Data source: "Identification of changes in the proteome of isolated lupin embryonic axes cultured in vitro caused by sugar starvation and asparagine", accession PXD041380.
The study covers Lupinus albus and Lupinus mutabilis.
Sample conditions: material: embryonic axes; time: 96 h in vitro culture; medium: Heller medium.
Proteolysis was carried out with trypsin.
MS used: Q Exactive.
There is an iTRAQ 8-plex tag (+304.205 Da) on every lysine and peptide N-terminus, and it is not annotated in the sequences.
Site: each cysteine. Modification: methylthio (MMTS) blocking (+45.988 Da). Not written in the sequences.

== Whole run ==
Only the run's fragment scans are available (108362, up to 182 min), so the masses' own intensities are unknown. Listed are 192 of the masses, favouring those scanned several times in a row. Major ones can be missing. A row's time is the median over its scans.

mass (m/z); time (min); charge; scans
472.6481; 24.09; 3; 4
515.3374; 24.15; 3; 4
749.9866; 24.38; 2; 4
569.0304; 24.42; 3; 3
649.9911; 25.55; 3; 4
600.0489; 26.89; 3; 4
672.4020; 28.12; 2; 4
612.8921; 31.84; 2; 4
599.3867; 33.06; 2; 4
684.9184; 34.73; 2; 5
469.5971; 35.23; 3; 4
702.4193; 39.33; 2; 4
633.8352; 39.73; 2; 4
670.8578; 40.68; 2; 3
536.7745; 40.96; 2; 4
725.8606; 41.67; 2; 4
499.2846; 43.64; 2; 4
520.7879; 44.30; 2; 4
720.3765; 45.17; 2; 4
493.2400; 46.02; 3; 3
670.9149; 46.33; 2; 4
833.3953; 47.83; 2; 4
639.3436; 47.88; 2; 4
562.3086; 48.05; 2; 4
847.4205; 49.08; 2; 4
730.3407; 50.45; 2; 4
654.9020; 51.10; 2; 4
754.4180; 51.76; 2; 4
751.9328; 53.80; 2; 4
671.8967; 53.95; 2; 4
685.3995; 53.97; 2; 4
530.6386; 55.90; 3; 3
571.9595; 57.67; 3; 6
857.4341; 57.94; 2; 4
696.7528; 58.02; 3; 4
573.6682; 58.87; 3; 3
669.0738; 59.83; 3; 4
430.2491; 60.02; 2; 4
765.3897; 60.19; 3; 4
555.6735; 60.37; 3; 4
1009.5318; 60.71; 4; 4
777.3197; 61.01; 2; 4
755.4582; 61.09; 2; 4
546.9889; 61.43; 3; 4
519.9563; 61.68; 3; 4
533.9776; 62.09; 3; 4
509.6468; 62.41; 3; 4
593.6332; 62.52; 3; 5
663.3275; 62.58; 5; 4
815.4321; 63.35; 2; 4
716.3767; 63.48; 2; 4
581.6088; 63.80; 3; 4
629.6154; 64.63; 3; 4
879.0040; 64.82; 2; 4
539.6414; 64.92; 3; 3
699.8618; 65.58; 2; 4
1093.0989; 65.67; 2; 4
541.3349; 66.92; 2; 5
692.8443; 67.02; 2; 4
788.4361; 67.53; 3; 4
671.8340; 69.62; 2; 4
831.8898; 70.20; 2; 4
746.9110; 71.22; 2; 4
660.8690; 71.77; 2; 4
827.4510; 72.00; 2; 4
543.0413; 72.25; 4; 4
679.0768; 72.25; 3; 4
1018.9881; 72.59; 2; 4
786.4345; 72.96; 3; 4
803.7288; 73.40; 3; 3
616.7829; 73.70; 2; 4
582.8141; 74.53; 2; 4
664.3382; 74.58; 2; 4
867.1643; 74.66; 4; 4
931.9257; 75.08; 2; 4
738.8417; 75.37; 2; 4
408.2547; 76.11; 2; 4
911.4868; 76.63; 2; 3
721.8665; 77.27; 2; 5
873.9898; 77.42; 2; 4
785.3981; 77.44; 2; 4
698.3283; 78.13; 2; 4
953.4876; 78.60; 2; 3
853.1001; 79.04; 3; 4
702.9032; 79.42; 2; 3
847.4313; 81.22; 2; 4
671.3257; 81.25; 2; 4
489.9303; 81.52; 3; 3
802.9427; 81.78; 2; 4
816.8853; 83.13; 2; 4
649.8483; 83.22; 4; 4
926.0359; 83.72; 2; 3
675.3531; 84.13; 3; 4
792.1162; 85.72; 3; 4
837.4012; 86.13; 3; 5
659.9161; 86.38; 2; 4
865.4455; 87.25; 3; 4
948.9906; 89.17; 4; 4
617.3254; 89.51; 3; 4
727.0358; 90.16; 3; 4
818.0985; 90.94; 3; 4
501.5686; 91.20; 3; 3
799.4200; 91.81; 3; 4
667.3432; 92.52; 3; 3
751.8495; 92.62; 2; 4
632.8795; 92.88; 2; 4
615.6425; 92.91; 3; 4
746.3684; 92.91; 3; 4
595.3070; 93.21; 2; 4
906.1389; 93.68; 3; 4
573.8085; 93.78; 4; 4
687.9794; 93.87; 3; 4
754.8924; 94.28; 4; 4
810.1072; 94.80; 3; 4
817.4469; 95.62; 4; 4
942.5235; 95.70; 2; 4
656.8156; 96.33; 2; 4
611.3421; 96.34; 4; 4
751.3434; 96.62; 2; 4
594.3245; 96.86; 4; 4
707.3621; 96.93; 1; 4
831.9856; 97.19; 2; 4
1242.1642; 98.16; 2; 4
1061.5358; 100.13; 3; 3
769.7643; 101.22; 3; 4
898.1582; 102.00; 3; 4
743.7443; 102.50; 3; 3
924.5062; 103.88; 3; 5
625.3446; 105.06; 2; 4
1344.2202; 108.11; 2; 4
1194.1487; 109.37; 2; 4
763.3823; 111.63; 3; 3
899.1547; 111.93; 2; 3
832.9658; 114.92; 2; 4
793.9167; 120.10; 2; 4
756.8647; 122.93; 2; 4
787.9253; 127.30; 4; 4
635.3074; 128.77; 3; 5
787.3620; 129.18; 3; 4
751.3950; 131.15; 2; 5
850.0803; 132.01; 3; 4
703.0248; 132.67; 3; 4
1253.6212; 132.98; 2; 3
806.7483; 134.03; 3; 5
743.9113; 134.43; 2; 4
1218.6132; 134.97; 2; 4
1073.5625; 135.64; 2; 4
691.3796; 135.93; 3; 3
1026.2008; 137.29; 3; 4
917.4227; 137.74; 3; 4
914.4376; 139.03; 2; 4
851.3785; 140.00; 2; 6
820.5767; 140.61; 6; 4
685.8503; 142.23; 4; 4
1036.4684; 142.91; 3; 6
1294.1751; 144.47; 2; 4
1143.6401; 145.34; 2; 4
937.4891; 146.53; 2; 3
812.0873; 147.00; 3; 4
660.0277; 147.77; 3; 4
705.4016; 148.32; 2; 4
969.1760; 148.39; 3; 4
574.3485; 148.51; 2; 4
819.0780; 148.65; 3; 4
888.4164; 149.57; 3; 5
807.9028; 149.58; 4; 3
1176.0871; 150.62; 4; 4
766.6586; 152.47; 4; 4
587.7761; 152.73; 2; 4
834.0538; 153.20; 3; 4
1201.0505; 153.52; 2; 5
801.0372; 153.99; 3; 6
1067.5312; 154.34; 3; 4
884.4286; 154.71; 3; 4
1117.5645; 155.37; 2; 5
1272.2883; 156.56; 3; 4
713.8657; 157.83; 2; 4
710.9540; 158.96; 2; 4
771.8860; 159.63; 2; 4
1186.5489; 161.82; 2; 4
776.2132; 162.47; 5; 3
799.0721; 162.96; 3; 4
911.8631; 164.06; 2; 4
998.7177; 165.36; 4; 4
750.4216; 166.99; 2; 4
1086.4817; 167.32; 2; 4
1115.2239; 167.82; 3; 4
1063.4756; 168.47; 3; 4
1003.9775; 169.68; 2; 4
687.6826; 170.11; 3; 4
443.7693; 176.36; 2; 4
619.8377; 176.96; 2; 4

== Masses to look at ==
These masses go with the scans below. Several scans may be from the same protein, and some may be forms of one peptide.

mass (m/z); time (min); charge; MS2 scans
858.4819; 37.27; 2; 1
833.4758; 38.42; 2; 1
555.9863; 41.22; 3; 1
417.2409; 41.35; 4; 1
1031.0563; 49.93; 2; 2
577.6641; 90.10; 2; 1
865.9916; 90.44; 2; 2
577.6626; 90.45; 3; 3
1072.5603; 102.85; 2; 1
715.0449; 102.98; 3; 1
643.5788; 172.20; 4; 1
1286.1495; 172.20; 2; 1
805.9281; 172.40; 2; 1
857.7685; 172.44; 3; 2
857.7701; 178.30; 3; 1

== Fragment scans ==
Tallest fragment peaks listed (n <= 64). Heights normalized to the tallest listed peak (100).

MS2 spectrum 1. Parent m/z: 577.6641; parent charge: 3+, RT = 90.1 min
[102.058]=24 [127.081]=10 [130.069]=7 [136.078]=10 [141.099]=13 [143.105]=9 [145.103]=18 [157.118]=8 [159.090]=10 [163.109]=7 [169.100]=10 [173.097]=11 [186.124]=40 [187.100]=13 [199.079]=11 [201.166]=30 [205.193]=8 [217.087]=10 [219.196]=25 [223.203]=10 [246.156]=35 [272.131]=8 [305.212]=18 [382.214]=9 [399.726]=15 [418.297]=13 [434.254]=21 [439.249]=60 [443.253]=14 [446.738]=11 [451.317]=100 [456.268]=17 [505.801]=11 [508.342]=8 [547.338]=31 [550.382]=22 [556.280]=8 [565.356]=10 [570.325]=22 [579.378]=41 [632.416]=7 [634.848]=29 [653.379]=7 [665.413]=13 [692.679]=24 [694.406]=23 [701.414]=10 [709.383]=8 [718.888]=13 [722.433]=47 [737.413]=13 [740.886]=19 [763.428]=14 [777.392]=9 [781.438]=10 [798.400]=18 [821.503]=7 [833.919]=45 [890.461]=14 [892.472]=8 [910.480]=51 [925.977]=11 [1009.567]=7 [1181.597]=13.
Peptide call: ELFSEVGDVK
Confidence: 0.99
Not ruled out: none found
Source protein: Putative chromatin target of PRMT1 protein (Lalb_Chr24g0394231, A0A6A4NGC0, Lupinus albus)
Interpreted peaks: 451.317 [y_1], 550.382 [y_2], 665.413 [y_3], 722.433 [y_4], 821.503 [y_5], 434.254 [b_1], 547.338 [b_2], 694.406 [b_3], 781.438 [b_4], 910.480 [b_5], 1181.597 [b_8], 763.428 [b_4-H2O], 892.472 [b_5-H2O], 305.212 [whole tag]

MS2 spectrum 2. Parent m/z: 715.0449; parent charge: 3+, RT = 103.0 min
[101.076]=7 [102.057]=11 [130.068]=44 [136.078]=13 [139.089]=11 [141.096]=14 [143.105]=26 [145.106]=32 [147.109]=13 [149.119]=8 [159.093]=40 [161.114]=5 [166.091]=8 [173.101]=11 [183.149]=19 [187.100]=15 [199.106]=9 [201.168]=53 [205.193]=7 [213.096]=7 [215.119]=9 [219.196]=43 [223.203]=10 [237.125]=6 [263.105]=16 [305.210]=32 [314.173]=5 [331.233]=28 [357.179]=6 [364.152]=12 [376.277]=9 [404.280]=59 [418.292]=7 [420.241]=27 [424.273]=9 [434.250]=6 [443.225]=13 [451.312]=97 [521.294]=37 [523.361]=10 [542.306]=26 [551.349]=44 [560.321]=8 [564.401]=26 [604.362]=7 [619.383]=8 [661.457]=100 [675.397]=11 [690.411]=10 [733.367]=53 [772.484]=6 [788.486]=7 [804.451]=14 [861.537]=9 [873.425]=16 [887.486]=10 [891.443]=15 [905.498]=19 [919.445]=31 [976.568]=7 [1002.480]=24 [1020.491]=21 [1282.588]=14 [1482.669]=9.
Peptide call: DTPDWTFDAEPLK
Confidence: 0.99
Not ruled out: none found
Source protein: Lipoxygenase (LLUT_LOCUS17023, A0AAV1X337, Lupinus luteus)
Interpreted peaks: 451.312 [y_1], 564.401 [y_2], 661.457 [y_3], 331.233 [y_3++], 861.537 [y_5], 976.568 [y_6], 420.241 [b_1], 521.294 [b_2], 733.367 [b_4], 919.445 [b_5], 1020.491 [b_6], 1282.588 [b_8], 1482.669 [b_10], 772.484 [y_4-H2O], 1002.480 [b_6-H2O], 199.106 [int. TP], 263.105 [int. FD], 364.152 [int. TFD], 159.093 [imm. W]

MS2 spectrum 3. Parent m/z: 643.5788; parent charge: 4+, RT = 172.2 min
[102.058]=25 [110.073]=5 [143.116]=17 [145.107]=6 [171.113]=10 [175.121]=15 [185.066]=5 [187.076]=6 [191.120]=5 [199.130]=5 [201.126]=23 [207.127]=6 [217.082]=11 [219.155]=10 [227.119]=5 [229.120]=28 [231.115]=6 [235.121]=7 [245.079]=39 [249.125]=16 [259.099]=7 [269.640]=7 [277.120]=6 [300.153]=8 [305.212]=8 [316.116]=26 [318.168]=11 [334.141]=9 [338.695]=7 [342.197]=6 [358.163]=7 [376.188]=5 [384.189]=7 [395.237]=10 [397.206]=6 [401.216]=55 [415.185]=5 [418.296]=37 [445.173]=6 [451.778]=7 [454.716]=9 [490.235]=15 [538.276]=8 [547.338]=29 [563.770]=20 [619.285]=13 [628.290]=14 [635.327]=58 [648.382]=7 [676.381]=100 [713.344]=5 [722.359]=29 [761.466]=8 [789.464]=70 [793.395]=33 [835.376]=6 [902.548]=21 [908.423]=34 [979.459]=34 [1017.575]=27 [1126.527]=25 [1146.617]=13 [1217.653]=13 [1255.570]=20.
Peptide call: IEELLDEAVEFADASPHPER
Confidence: 0.99
Not ruled out: none found
Source protein: Pyruvate dehydrogenase E1 component subunit alpha (LLUT_LOCUS19075, A0AAV1X9W6, Lupinus luteus)
Interpreted peaks: 175.121 [y_1], 401.216 [y_3], 538.276 [y_4], 269.640 [y_4++], 635.327 [y_5], 318.168 [y_5++], 722.359 [y_6], 793.395 [y_7], 397.206 [y_7++], 908.423 [y_8], 454.716 [y_8++], 979.459 [y_9], 490.235 [y_9++], 1126.527 [y_10], 563.770 [y_10++], 1255.570 [y_11], 628.290 [y_11++], 713.344 [y_13++], 835.376 [y_15++], 418.296 [b_1], 547.338 [b_2], 676.381 [b_3], 789.464 [b_4], 902.548 [b_5], 1017.575 [b_6], 1146.617 [b_7], 1217.653 [b_8], 384.189 [y_3-NH3], 619.285 [y_11-H2O++], 648.382 [a_3], 761.466 [a_4], 171.113 [int. AV], 217.082 [int. DE-CO], 229.120 [int. LD], 235.121 [int. PH], 245.079 [int. DE], 249.125 [int. EF-CO], 277.120 [int. EF], 300.153 [int. EAV], 316.116 [int. DEA], 334.141 [int. FAD], 358.163 [int. LDE], 376.188 [int. VEF], 415.185 [int. DEAV], 110.073 [imm. H], 305.212 [whole tag]

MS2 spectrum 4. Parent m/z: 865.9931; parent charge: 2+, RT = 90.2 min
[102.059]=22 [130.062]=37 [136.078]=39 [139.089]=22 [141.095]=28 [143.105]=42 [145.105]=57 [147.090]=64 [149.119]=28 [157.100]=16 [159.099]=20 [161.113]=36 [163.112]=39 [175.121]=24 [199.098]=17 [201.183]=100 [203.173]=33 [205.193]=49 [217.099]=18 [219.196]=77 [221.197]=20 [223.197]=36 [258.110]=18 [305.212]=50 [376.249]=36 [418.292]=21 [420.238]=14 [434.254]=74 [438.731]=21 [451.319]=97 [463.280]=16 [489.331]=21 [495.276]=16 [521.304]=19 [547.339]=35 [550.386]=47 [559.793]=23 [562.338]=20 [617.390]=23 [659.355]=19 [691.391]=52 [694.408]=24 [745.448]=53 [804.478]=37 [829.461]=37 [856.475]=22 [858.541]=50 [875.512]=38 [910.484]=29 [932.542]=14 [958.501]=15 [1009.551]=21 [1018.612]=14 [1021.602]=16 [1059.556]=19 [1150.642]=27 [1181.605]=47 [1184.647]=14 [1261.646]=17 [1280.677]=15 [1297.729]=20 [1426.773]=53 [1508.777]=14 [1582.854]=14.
The same neutral mass as scan 1, at another charge and at about the same time. Shared peaks include that scan's b_1, b_2, b_3, b_5, b_8, y_1 and y_2.
Peptide call: ELFSEVGDVK
Confidence: 0.99
Not ruled out: none found
Source protein: Putative chromatin target of PRMT1 protein (Lalb_Chr24g0394231, A0A6A4NGC0, Lupinus albus)
Interpreted peaks: 451.319 [y_1], 550.386 [y_2], 1184.647 [y_8], 1297.729 [y_9], 434.254 [b_1], 547.339 [b_2], 694.408 [b_3], 910.484 [b_5], 1009.551 [b_6], 1181.605 [b_8], 1280.677 [b_9], 804.478 [y_5-NH3], 932.542 [y_6-H2O], 305.212 [whole tag]

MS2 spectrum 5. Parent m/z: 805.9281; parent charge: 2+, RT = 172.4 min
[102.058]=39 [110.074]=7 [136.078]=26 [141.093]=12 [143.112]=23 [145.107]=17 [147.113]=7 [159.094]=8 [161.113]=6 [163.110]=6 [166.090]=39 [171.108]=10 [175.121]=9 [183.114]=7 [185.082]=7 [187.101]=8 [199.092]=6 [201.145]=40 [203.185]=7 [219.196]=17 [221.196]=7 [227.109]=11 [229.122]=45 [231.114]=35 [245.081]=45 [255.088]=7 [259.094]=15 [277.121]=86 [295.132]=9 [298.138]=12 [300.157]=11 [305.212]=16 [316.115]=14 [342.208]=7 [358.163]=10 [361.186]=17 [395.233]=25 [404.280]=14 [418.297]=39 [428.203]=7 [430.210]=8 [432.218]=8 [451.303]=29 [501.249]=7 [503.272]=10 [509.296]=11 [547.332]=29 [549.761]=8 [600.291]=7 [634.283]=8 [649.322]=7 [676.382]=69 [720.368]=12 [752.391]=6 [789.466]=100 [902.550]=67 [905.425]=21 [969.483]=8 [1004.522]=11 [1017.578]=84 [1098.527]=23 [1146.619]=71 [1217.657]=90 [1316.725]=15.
Relative to scan 3, this peptide measures about 960.44 Da lighter. Shared peaks include scan 3's b_1, b_3, b_4, b_5, b_6, b_7 and b_8. Shifted by that mass: scan 3's y_11 to 295.132 (y_2 here).
Peptide call: IEELLDEAVEF
Confidence: 0.99
Not ruled out: none found
Source protein: Pyruvate dehydrogenase E1 component subunit alpha (LLUT_LOCUS19075, A0AAV1X9W6, Lupinus luteus)
Interpreted peaks: 295.132 [y_2], 418.297 [b_1], 676.382 [b_3], 789.466 [b_4], 902.550 [b_5], 1017.578 [b_6], 1146.619 [b_7], 1217.657 [b_8], 1316.725 [b_9], 277.121 [y_2-H2O], 259.094 [int. EE], 300.157 [int. EAV], 316.115 [int. DEA], 358.163 [int. LDE], 305.212 [whole tag]

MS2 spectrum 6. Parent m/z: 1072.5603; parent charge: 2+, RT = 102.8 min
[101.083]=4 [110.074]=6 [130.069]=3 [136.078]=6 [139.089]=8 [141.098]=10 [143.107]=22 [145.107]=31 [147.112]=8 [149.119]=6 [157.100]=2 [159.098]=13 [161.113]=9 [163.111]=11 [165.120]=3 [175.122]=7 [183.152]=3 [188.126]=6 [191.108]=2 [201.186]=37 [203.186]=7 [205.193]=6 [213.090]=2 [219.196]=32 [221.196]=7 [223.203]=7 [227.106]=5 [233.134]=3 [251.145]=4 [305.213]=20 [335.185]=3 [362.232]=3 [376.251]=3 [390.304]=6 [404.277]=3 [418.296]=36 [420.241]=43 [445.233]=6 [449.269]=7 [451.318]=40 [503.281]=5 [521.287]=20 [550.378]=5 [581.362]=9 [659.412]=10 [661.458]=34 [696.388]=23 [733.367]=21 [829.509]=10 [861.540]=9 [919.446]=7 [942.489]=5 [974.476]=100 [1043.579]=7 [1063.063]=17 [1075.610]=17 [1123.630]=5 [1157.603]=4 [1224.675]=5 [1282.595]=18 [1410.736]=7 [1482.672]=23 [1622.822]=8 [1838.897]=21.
Peptide call: DTPDWTFDAEPLK as its M+1 isotope
Confidence: 0.99
Not ruled out: none found
Source protein: Lipoxygenase (LLUT_LOCUS17023, A0AAV1X337, Lupinus luteus)
Interpreted peaks: 451.318 [y_1], 661.458 [y_3], 861.540 [y_5], 1123.630 [y_7], 1224.675 [y_8], 1410.736 [y_9], 1622.822 [y_11], 420.241 [b_1], 521.287 [b_2], 733.367 [b_4], 919.446 [b_5], 1282.595 [b_8], 1482.672 [b_10], 503.281 [b_2-H2O], 1063.063 [precursor-H2O++], 305.213 [whole tag]

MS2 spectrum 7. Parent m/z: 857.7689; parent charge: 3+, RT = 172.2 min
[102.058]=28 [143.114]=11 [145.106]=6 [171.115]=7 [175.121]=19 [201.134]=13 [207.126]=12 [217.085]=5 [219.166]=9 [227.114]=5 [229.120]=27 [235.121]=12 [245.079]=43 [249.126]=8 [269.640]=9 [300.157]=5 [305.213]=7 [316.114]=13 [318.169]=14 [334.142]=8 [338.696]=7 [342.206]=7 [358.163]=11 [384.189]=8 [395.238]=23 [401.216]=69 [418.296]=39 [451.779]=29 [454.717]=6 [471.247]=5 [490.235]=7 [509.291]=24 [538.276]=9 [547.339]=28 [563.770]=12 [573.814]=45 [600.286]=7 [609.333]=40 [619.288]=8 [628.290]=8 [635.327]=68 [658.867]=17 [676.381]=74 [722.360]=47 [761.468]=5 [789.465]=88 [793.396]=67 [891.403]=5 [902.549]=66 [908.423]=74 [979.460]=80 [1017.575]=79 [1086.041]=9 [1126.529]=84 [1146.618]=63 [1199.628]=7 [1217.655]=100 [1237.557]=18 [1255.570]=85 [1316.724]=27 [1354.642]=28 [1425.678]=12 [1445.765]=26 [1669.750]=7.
The same neutral mass as scan 3, in a different charge state and at about the same time. Shared peaks include that scan's y_8, y_8++, y_9, y_9++, y_10, y_10++, y_11 and y_11++.
Peptide call: IEELLDEAVEFADASPHPER
Confidence: 0.99
Not ruled out: none found
Source protein: Pyruvate dehydrogenase E1 component subunit alpha (LLUT_LOCUS19075, A0AAV1X9W6, Lupinus luteus)
Interpreted peaks: 175.121 [y_1], 401.216 [y_3], 538.276 [y_4], 269.640 [y_4++], 635.327 [y_5], 318.169 [y_5++], 722.360 [y_6], 793.396 [y_7], 908.423 [y_8], 454.717 [y_8++], 979.460 [y_9], 490.235 [y_9++], 1126.529 [y_10], 563.770 [y_10++], 1255.570 [y_11], 628.290 [y_11++], 1354.642 [y_12], 1425.678 [y_13], 1669.750 [y_15], 418.296 [b_1], 547.339 [b_2], 676.381 [b_3], 789.465 [b_4], 902.549 [b_5], 1017.575 [b_6], 1146.618 [b_7], 1217.655 [b_8], 1316.724 [b_9], 1445.765 [b_10], 1086.041 [b_17++], 384.189 [y_3-NH3], 891.403 [y_8-NH3], 1237.557 [y_11-H2O], 619.288 [y_11-H2O++], 761.468 [a_4], 207.126 [int. PH-CO], 229.120 [int. LD], 235.121 [int. PH], 245.079 [int. DE], 300.157 [int. EAV], 316.114 [int. DEA], 334.142 [int. FAD], 358.163 [int. LDE], 471.247 [int. ELLD], 305.213 [whole tag]

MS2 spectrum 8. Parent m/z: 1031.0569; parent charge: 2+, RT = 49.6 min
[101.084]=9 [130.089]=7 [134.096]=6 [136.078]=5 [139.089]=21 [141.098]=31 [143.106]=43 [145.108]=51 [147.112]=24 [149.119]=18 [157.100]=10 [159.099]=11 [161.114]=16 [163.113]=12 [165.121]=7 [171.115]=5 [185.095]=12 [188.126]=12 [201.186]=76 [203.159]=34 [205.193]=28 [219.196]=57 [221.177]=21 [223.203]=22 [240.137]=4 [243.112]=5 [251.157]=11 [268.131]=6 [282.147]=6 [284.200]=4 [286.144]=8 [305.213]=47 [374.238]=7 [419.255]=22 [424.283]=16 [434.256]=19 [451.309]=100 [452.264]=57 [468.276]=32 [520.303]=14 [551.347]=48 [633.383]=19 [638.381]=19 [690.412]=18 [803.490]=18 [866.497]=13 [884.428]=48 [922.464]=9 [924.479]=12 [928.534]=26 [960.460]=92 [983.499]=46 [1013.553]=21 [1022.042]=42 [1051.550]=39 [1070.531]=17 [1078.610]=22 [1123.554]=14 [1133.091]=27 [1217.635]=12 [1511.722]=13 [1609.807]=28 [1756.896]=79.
Peptide call: FSSEEVSAQNQVK
Confidence: 0.80
Not ruled out: none found
Source protein: PUA domain-containing protein (Lalb_Chr11g0067091, A0A6A4PRW6, Lupinus albus), if the peptide is right
Interpreted peaks: 1078.610 [y_7], 1609.807 [y_12], 884.428 [b_5], 983.499 [b_6], 1070.531 [b_7], 1511.722 [b_11], 1123.554 [b_8-H2O], 424.283 [a_1], 1022.042 [precursor-H2O++], 305.213 [whole tag]

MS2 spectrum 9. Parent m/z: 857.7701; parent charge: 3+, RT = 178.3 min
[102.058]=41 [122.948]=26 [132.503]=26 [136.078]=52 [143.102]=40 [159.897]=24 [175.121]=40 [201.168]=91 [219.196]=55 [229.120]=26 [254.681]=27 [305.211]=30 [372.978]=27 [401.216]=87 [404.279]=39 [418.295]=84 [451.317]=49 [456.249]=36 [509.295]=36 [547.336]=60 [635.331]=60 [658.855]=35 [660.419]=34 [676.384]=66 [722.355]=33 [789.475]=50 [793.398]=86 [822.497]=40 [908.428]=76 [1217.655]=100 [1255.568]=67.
Same neutral mass as scan 3, in a different charge state, but 6 min later. Recurring here: that scan's b_8, y_1, y_3, y_5, y_6, y_7, y_8 and y_11.
Peptide call: IEELLDEAVEFADASPHPER
Confidence: 0.99
Not ruled out: none found
Source protein: Pyruvate dehydrogenase E1 component subunit alpha (LLUT_LOCUS19075, A0AAV1X9W6, Lupinus luteus)
Interpreted peaks: 175.121 [y_1], 401.216 [y_3], 635.331 [y_5], 722.355 [y_6], 793.398 [y_7], 908.428 [y_8], 1255.568 [y_11], 418.295 [b_1], 547.336 [b_2], 676.384 [b_3], 789.475 [b_4], 1217.655 [b_8], 229.120 [int. LD], 305.211 [whole tag]

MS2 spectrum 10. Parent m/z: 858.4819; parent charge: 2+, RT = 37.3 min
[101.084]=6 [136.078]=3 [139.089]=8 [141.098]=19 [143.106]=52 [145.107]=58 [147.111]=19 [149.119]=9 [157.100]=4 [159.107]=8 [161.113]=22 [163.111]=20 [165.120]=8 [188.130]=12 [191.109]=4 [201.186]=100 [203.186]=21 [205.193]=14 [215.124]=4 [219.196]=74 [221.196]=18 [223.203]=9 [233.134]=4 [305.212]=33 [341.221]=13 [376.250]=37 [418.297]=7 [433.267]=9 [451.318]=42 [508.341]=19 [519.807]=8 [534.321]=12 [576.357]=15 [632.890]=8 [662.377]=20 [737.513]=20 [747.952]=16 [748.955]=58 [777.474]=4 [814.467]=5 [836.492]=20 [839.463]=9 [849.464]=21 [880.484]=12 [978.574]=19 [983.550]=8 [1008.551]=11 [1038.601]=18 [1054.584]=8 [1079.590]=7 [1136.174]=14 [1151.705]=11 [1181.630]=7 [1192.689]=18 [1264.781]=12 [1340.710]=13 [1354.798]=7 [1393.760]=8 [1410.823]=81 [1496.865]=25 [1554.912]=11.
Peptide call: ASAQAFQAEGK
Confidence: 0.99
Not ruled out: none found
Source protein: Putative transcription factor WD40-like family (Lalb_Chr23g0268871, A0A6A4NBY2, Lupinus albus)
Interpreted peaks: 451.318 [y_1], 508.341 [y_2], 983.550 [y_6], 1054.584 [y_7], 1340.710 [y_10], 376.250 [b_1], 534.321 [b_3], 662.377 [b_4], 880.484 [b_6], 1008.551 [b_7], 1079.590 [b_8], 305.212 [whole tag]

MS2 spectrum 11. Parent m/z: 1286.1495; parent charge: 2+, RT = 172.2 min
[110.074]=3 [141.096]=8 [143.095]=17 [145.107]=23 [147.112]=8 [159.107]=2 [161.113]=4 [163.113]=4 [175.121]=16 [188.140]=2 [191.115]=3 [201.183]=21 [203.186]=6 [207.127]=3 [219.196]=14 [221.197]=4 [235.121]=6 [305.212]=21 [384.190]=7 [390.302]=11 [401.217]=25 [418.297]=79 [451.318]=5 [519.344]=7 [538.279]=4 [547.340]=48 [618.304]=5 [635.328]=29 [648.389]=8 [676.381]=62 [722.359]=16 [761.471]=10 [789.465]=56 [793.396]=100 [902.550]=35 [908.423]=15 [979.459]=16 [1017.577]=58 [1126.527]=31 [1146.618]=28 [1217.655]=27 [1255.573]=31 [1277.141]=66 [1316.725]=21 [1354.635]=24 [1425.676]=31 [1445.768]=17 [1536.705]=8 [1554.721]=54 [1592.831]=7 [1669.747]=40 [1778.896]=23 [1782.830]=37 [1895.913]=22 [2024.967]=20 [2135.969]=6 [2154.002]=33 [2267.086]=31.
Same neutral mass as scan 7, in a different charge state and at about the same time. The peaks in common include that scan's y_7, y_8, y_9, y_10, y_11, y_12, y_13 and y_15.
Peptide call: IEELLDEAVEFADASPHPER
Confidence: 0.99
Not ruled out: none found
Source protein: Pyruvate dehydrogenase E1 component subunit alpha (LLUT_LOCUS19075, A0AAV1X9W6, Lupinus luteus)
Interpreted peaks: 175.121 [y_1], 401.217 [y_3], 635.328 [y_5], 722.359 [y_6], 793.396 [y_7], 908.423 [y_8], 979.459 [y_9], 1126.527 [y_10], 1255.573 [y_11], 1354.635 [y_12], 1425.676 [y_13], 1554.721 [y_14], 1669.747 [y_15], 1782.830 [y_16], 1895.913 [y_17], 2024.967 [y_18], 2154.002 [y_19], 418.297 [b_1], 547.340 [b_2], 676.381 [b_3], 789.465 [b_4], 902.550 [b_5], 1017.577 [b_6], 1146.618 [b_7], 1217.655 [b_8], 1316.725 [b_9], 1445.768 [b_10], 1592.831 [b_11], 1778.896 [b_13], 384.190 [y_3-NH3], 618.304 [y_5-NH3], 1536.705 [y_14-H2O], 390.302 [a_1], 519.344 [a_2], 648.389 [a_3], 761.471 [a_4], 1277.141 [precursor-H2O++], 235.121 [int. PH], 305.212 [whole tag]

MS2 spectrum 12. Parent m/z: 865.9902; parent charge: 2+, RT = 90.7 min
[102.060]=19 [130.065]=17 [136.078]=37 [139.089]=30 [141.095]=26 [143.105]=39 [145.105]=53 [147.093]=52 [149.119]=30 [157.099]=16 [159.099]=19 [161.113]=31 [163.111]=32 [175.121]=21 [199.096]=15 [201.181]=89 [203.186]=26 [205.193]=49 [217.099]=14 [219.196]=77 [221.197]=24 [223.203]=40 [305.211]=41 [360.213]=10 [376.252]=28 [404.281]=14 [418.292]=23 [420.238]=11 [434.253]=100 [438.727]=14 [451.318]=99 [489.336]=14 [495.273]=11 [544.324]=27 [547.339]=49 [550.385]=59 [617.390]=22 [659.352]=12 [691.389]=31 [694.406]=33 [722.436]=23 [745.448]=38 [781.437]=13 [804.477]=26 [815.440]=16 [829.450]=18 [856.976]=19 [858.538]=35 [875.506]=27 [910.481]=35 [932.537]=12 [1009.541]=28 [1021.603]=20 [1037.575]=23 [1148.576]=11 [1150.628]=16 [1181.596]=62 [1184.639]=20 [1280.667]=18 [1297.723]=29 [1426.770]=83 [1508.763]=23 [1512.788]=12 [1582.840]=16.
The same neutral mass as scan 1, in a different charge state. Recurring here: that scan's b_2, b_3, b_4, b_5, b_8, y_1, y_2 and y_4.
Peptide call: ELFSEVGDVK
Confidence: 0.99
Not ruled out: none found
Source protein: Putative chromatin target of PRMT1 protein (Lalb_Chr24g0394231, A0A6A4NGC0, Lupinus albus)
Interpreted peaks: 451.318 [y_1], 550.385 [y_2], 722.436 [y_4], 1037.575 [y_7], 1184.639 [y_8], 1297.723 [y_9], 434.253 [b_1], 547.339 [b_2], 694.406 [b_3], 781.437 [b_4], 910.481 [b_5], 1009.541 [b_6], 1181.596 [b_8], 1280.667 [b_9], 804.477 [y_5-NH3], 932.537 [y_6-H2O], 856.976 [precursor-H2O++], 305.211 [whole tag]

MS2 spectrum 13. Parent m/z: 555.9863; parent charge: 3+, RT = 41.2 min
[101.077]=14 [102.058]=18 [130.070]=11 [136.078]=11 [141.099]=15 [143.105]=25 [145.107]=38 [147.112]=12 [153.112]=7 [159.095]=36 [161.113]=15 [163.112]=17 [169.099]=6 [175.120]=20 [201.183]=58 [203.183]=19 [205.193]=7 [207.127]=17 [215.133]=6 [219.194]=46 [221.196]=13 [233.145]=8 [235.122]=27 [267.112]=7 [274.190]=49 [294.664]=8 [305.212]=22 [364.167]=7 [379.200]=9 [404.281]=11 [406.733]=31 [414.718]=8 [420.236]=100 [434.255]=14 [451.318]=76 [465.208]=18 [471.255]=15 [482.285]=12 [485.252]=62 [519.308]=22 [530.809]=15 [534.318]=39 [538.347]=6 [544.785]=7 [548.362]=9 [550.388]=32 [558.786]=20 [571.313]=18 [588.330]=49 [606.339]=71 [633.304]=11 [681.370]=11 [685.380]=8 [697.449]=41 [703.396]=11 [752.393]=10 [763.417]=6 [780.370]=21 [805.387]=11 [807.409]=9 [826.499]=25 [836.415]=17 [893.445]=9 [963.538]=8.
Peptide call: DVSPHEFVK
Confidence: 0.99
Not ruled out: none found
Source protein: Putative ribosomal protein S19e (Lalb_Chr06g0175021, A0A6A4QG49, Lupinus albus)
Interpreted peaks: 451.318 [y_1], 550.388 [y_2], 697.449 [y_3], 826.499 [y_4], 482.285 [y_5++], 530.809 [y_6++], 420.236 [b_1], 519.308 [b_2], 606.339 [b_3], 703.396 [b_4], 485.252 [b_6++], 558.786 [b_7++], 588.330 [b_3-H2O], 685.380 [b_4-H2O], 305.212 [whole tag]

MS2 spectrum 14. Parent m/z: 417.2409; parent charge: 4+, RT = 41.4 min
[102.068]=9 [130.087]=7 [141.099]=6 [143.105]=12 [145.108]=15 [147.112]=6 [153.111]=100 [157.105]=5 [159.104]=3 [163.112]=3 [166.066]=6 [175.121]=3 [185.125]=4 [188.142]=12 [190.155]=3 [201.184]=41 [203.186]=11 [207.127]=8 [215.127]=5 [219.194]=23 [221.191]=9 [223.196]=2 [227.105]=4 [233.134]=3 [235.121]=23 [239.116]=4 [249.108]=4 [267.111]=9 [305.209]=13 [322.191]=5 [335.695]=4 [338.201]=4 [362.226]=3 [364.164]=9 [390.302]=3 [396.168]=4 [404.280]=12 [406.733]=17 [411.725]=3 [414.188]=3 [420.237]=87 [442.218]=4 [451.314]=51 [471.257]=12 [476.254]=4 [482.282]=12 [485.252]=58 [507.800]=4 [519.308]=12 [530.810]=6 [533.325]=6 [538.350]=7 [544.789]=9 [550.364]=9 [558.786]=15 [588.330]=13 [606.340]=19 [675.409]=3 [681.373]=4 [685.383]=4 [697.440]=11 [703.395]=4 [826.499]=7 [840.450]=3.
Same neutral mass as scan 13, in a different charge state and at about the same time. Shared peaks include that scan's b_3, b_4, b_6++, b_7++, y_1, y_4, y_5++ and y_6++.
Peptide call: DVSPHEFVK
Confidence: 0.99
Not ruled out: none found
Source protein: Putative ribosomal protein S19e (Lalb_Chr06g0175021, A0A6A4QG49, Lupinus albus)
Interpreted peaks: 451.314 [y_1], 826.499 [y_4], 482.282 [y_5++], 530.810 [y_6++], 420.237 [b_1], 519.308 [b_2], 606.340 [b_3], 703.395 [b_4], 840.450 [b_5], 485.252 [b_6++], 558.786 [b_7++], 588.330 [b_3-H2O], 685.383 [b_4-H2O], 411.725 [b_5-H2O++], 364.164 [int. PHE]

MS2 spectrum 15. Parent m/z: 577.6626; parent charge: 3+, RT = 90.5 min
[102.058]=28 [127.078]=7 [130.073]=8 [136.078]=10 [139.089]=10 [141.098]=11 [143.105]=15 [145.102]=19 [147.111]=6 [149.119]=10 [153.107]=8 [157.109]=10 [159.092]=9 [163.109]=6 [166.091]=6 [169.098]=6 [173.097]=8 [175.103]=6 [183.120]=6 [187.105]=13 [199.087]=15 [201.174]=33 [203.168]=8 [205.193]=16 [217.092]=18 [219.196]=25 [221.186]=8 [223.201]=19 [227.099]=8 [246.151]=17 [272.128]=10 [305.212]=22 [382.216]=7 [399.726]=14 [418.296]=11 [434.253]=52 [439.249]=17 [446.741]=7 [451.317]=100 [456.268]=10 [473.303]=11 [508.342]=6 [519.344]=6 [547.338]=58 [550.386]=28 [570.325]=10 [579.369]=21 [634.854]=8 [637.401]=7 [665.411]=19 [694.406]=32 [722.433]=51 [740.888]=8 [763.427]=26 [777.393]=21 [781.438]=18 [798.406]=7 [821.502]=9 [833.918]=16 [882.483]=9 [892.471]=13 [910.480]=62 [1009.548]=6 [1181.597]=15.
The same neutral mass as scan 12, in a different charge state and at about the same time. Shared peaks include scan 12's b_3, b_4, b_5, b_6, b_8, y_1, y_2 and y_4.
Peptide call: ELFSEVGDVK
Confidence: 0.99
Not ruled out: none found
Source protein: Putative chromatin target of PRMT1 protein (Lalb_Chr24g0394231, A0A6A4NGC0, Lupinus albus)
Interpreted peaks: 451.317 [y_1], 550.386 [y_2], 665.411 [y_3], 722.433 [y_4], 821.502 [y_5], 434.253 [b_1], 547.338 [b_2], 694.406 [b_3], 781.438 [b_4], 910.480 [b_5], 1009.548 [b_6], 1181.597 [b_8], 763.427 [b_4-H2O], 892.471 [b_5-H2O], 519.344 [a_2], 882.483 [a_5], 305.212 [whole tag]

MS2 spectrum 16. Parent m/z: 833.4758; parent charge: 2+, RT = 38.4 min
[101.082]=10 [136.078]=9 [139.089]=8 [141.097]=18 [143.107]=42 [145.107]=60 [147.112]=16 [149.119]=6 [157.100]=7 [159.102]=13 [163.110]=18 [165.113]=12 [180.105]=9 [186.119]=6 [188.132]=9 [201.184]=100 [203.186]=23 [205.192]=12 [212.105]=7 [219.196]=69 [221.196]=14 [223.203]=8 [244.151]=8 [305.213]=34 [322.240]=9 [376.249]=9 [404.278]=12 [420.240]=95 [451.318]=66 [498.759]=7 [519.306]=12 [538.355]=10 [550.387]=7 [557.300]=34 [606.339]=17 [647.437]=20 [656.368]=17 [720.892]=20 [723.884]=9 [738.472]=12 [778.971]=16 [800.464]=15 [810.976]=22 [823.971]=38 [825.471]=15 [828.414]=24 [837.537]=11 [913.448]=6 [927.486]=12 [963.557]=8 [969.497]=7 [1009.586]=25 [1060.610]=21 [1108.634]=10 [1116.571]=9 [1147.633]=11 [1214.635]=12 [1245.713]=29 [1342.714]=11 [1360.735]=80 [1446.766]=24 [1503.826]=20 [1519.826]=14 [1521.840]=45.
The same neutral mass as scan 13, at another charge, but 3 min earlier. Recurring here: that scan's b_1, b_2, b_3, y_1 and y_2.
Peptide call: DVSPHEFVK
Confidence: 0.95
Not ruled out: none found
Source protein: Putative ribosomal protein S19e (Lalb_Chr06g0175021, A0A6A4QG49, Lupinus albus)
Interpreted peaks: 451.318 [y_1], 550.387 [y_2], 963.557 [y_5], 1060.610 [y_6], 1147.633 [y_7], 420.240 [b_1], 519.306 [b_2], 606.339 [b_3], 969.497 [b_6], 1116.571 [b_7], 305.213 [whole tag]
Likely interfering peptide: DHVGDVSLSK/2 at m/z 832.98, with 538.355 [y_2], 557.300 [b_2], 656.368 [b_3], 828.414 [b_5], 837.537 [y_5], 927.486 [b_6], 1009.586 [y_7], 1214.635 [b_9], 1245.713 [y_9]

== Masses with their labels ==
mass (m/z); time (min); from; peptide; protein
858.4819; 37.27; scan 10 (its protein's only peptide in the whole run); ASAQAFQAEGK; Putative transcription factor WD40-like family (A0A6A4NBY2) (rests on one peptide)
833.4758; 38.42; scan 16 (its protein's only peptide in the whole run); DVSPHEFVK; Putative ribosomal protein S19e (A0A6A4QG49) (rests on one peptide)
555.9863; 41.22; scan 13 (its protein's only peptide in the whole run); DVSPHEFVK; Putative ribosomal protein S19e (A0A6A4QG49) (rests on one peptide)
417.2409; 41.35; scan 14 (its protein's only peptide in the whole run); DVSPHEFVK; Putative ribosomal protein S19e (A0A6A4QG49) (rests on one peptide)
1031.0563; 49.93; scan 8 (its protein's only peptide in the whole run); FSSEEVSAQNQVK (uncertain); PUA domain-containing protein (A0A6A4PRW6), if the peptide is right (rests on one peptide)
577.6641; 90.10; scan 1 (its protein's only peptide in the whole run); ELFSEVGDVK; Putative chromatin target of PRMT1 protein (A0A6A4NGC0) (rests on one peptide)
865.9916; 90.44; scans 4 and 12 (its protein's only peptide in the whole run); ELFSEVGDVK; Putative chromatin target of PRMT1 protein (A0A6A4NGC0) (rests on one peptide)
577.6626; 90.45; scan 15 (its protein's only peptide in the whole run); ELFSEVGDVK; Putative chromatin target of PRMT1 protein (A0A6A4NGC0) (rests on one peptide)
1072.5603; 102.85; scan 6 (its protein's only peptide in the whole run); DTPDWTFDAEPLK as its M+1 isotope; Lipoxygenase (A0AAV1X337) (rests on one peptide)
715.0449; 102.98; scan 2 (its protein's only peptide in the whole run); DTPDWTFDAEPLK; Lipoxygenase (A0AAV1X337) (rests on one peptide)
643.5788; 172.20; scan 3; IEELLDEAVEFADASPHPER; Pyruvate dehydrogenase E1 component subunit alpha (A0AAV1X9W6)
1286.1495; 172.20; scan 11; IEELLDEAVEFADASPHPER; Pyruvate dehydrogenase E1 component subunit alpha (A0AAV1X9W6)
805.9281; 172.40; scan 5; IEELLDEAVEF; Pyruvate dehydrogenase E1 component subunit alpha (A0AAV1X9W6)
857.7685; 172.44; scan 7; IEELLDEAVEFADASPHPER; Pyruvate dehydrogenase E1 component subunit alpha (A0AAV1X9W6)
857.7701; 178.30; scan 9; IEELLDEAVEFADASPHPER; Pyruvate dehydrogenase E1 component subunit alpha (A0AAV1X9W6)

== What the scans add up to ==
- Scans 3, 5, 7, 9 and 11: 2 peptides of Pyruvate dehydrogenase E1 component subunit alpha (LLUT_LOCUS19075, A0AAV1X9W6, Lupinus luteus). These scans cover residues 381-400 of its 436 residues.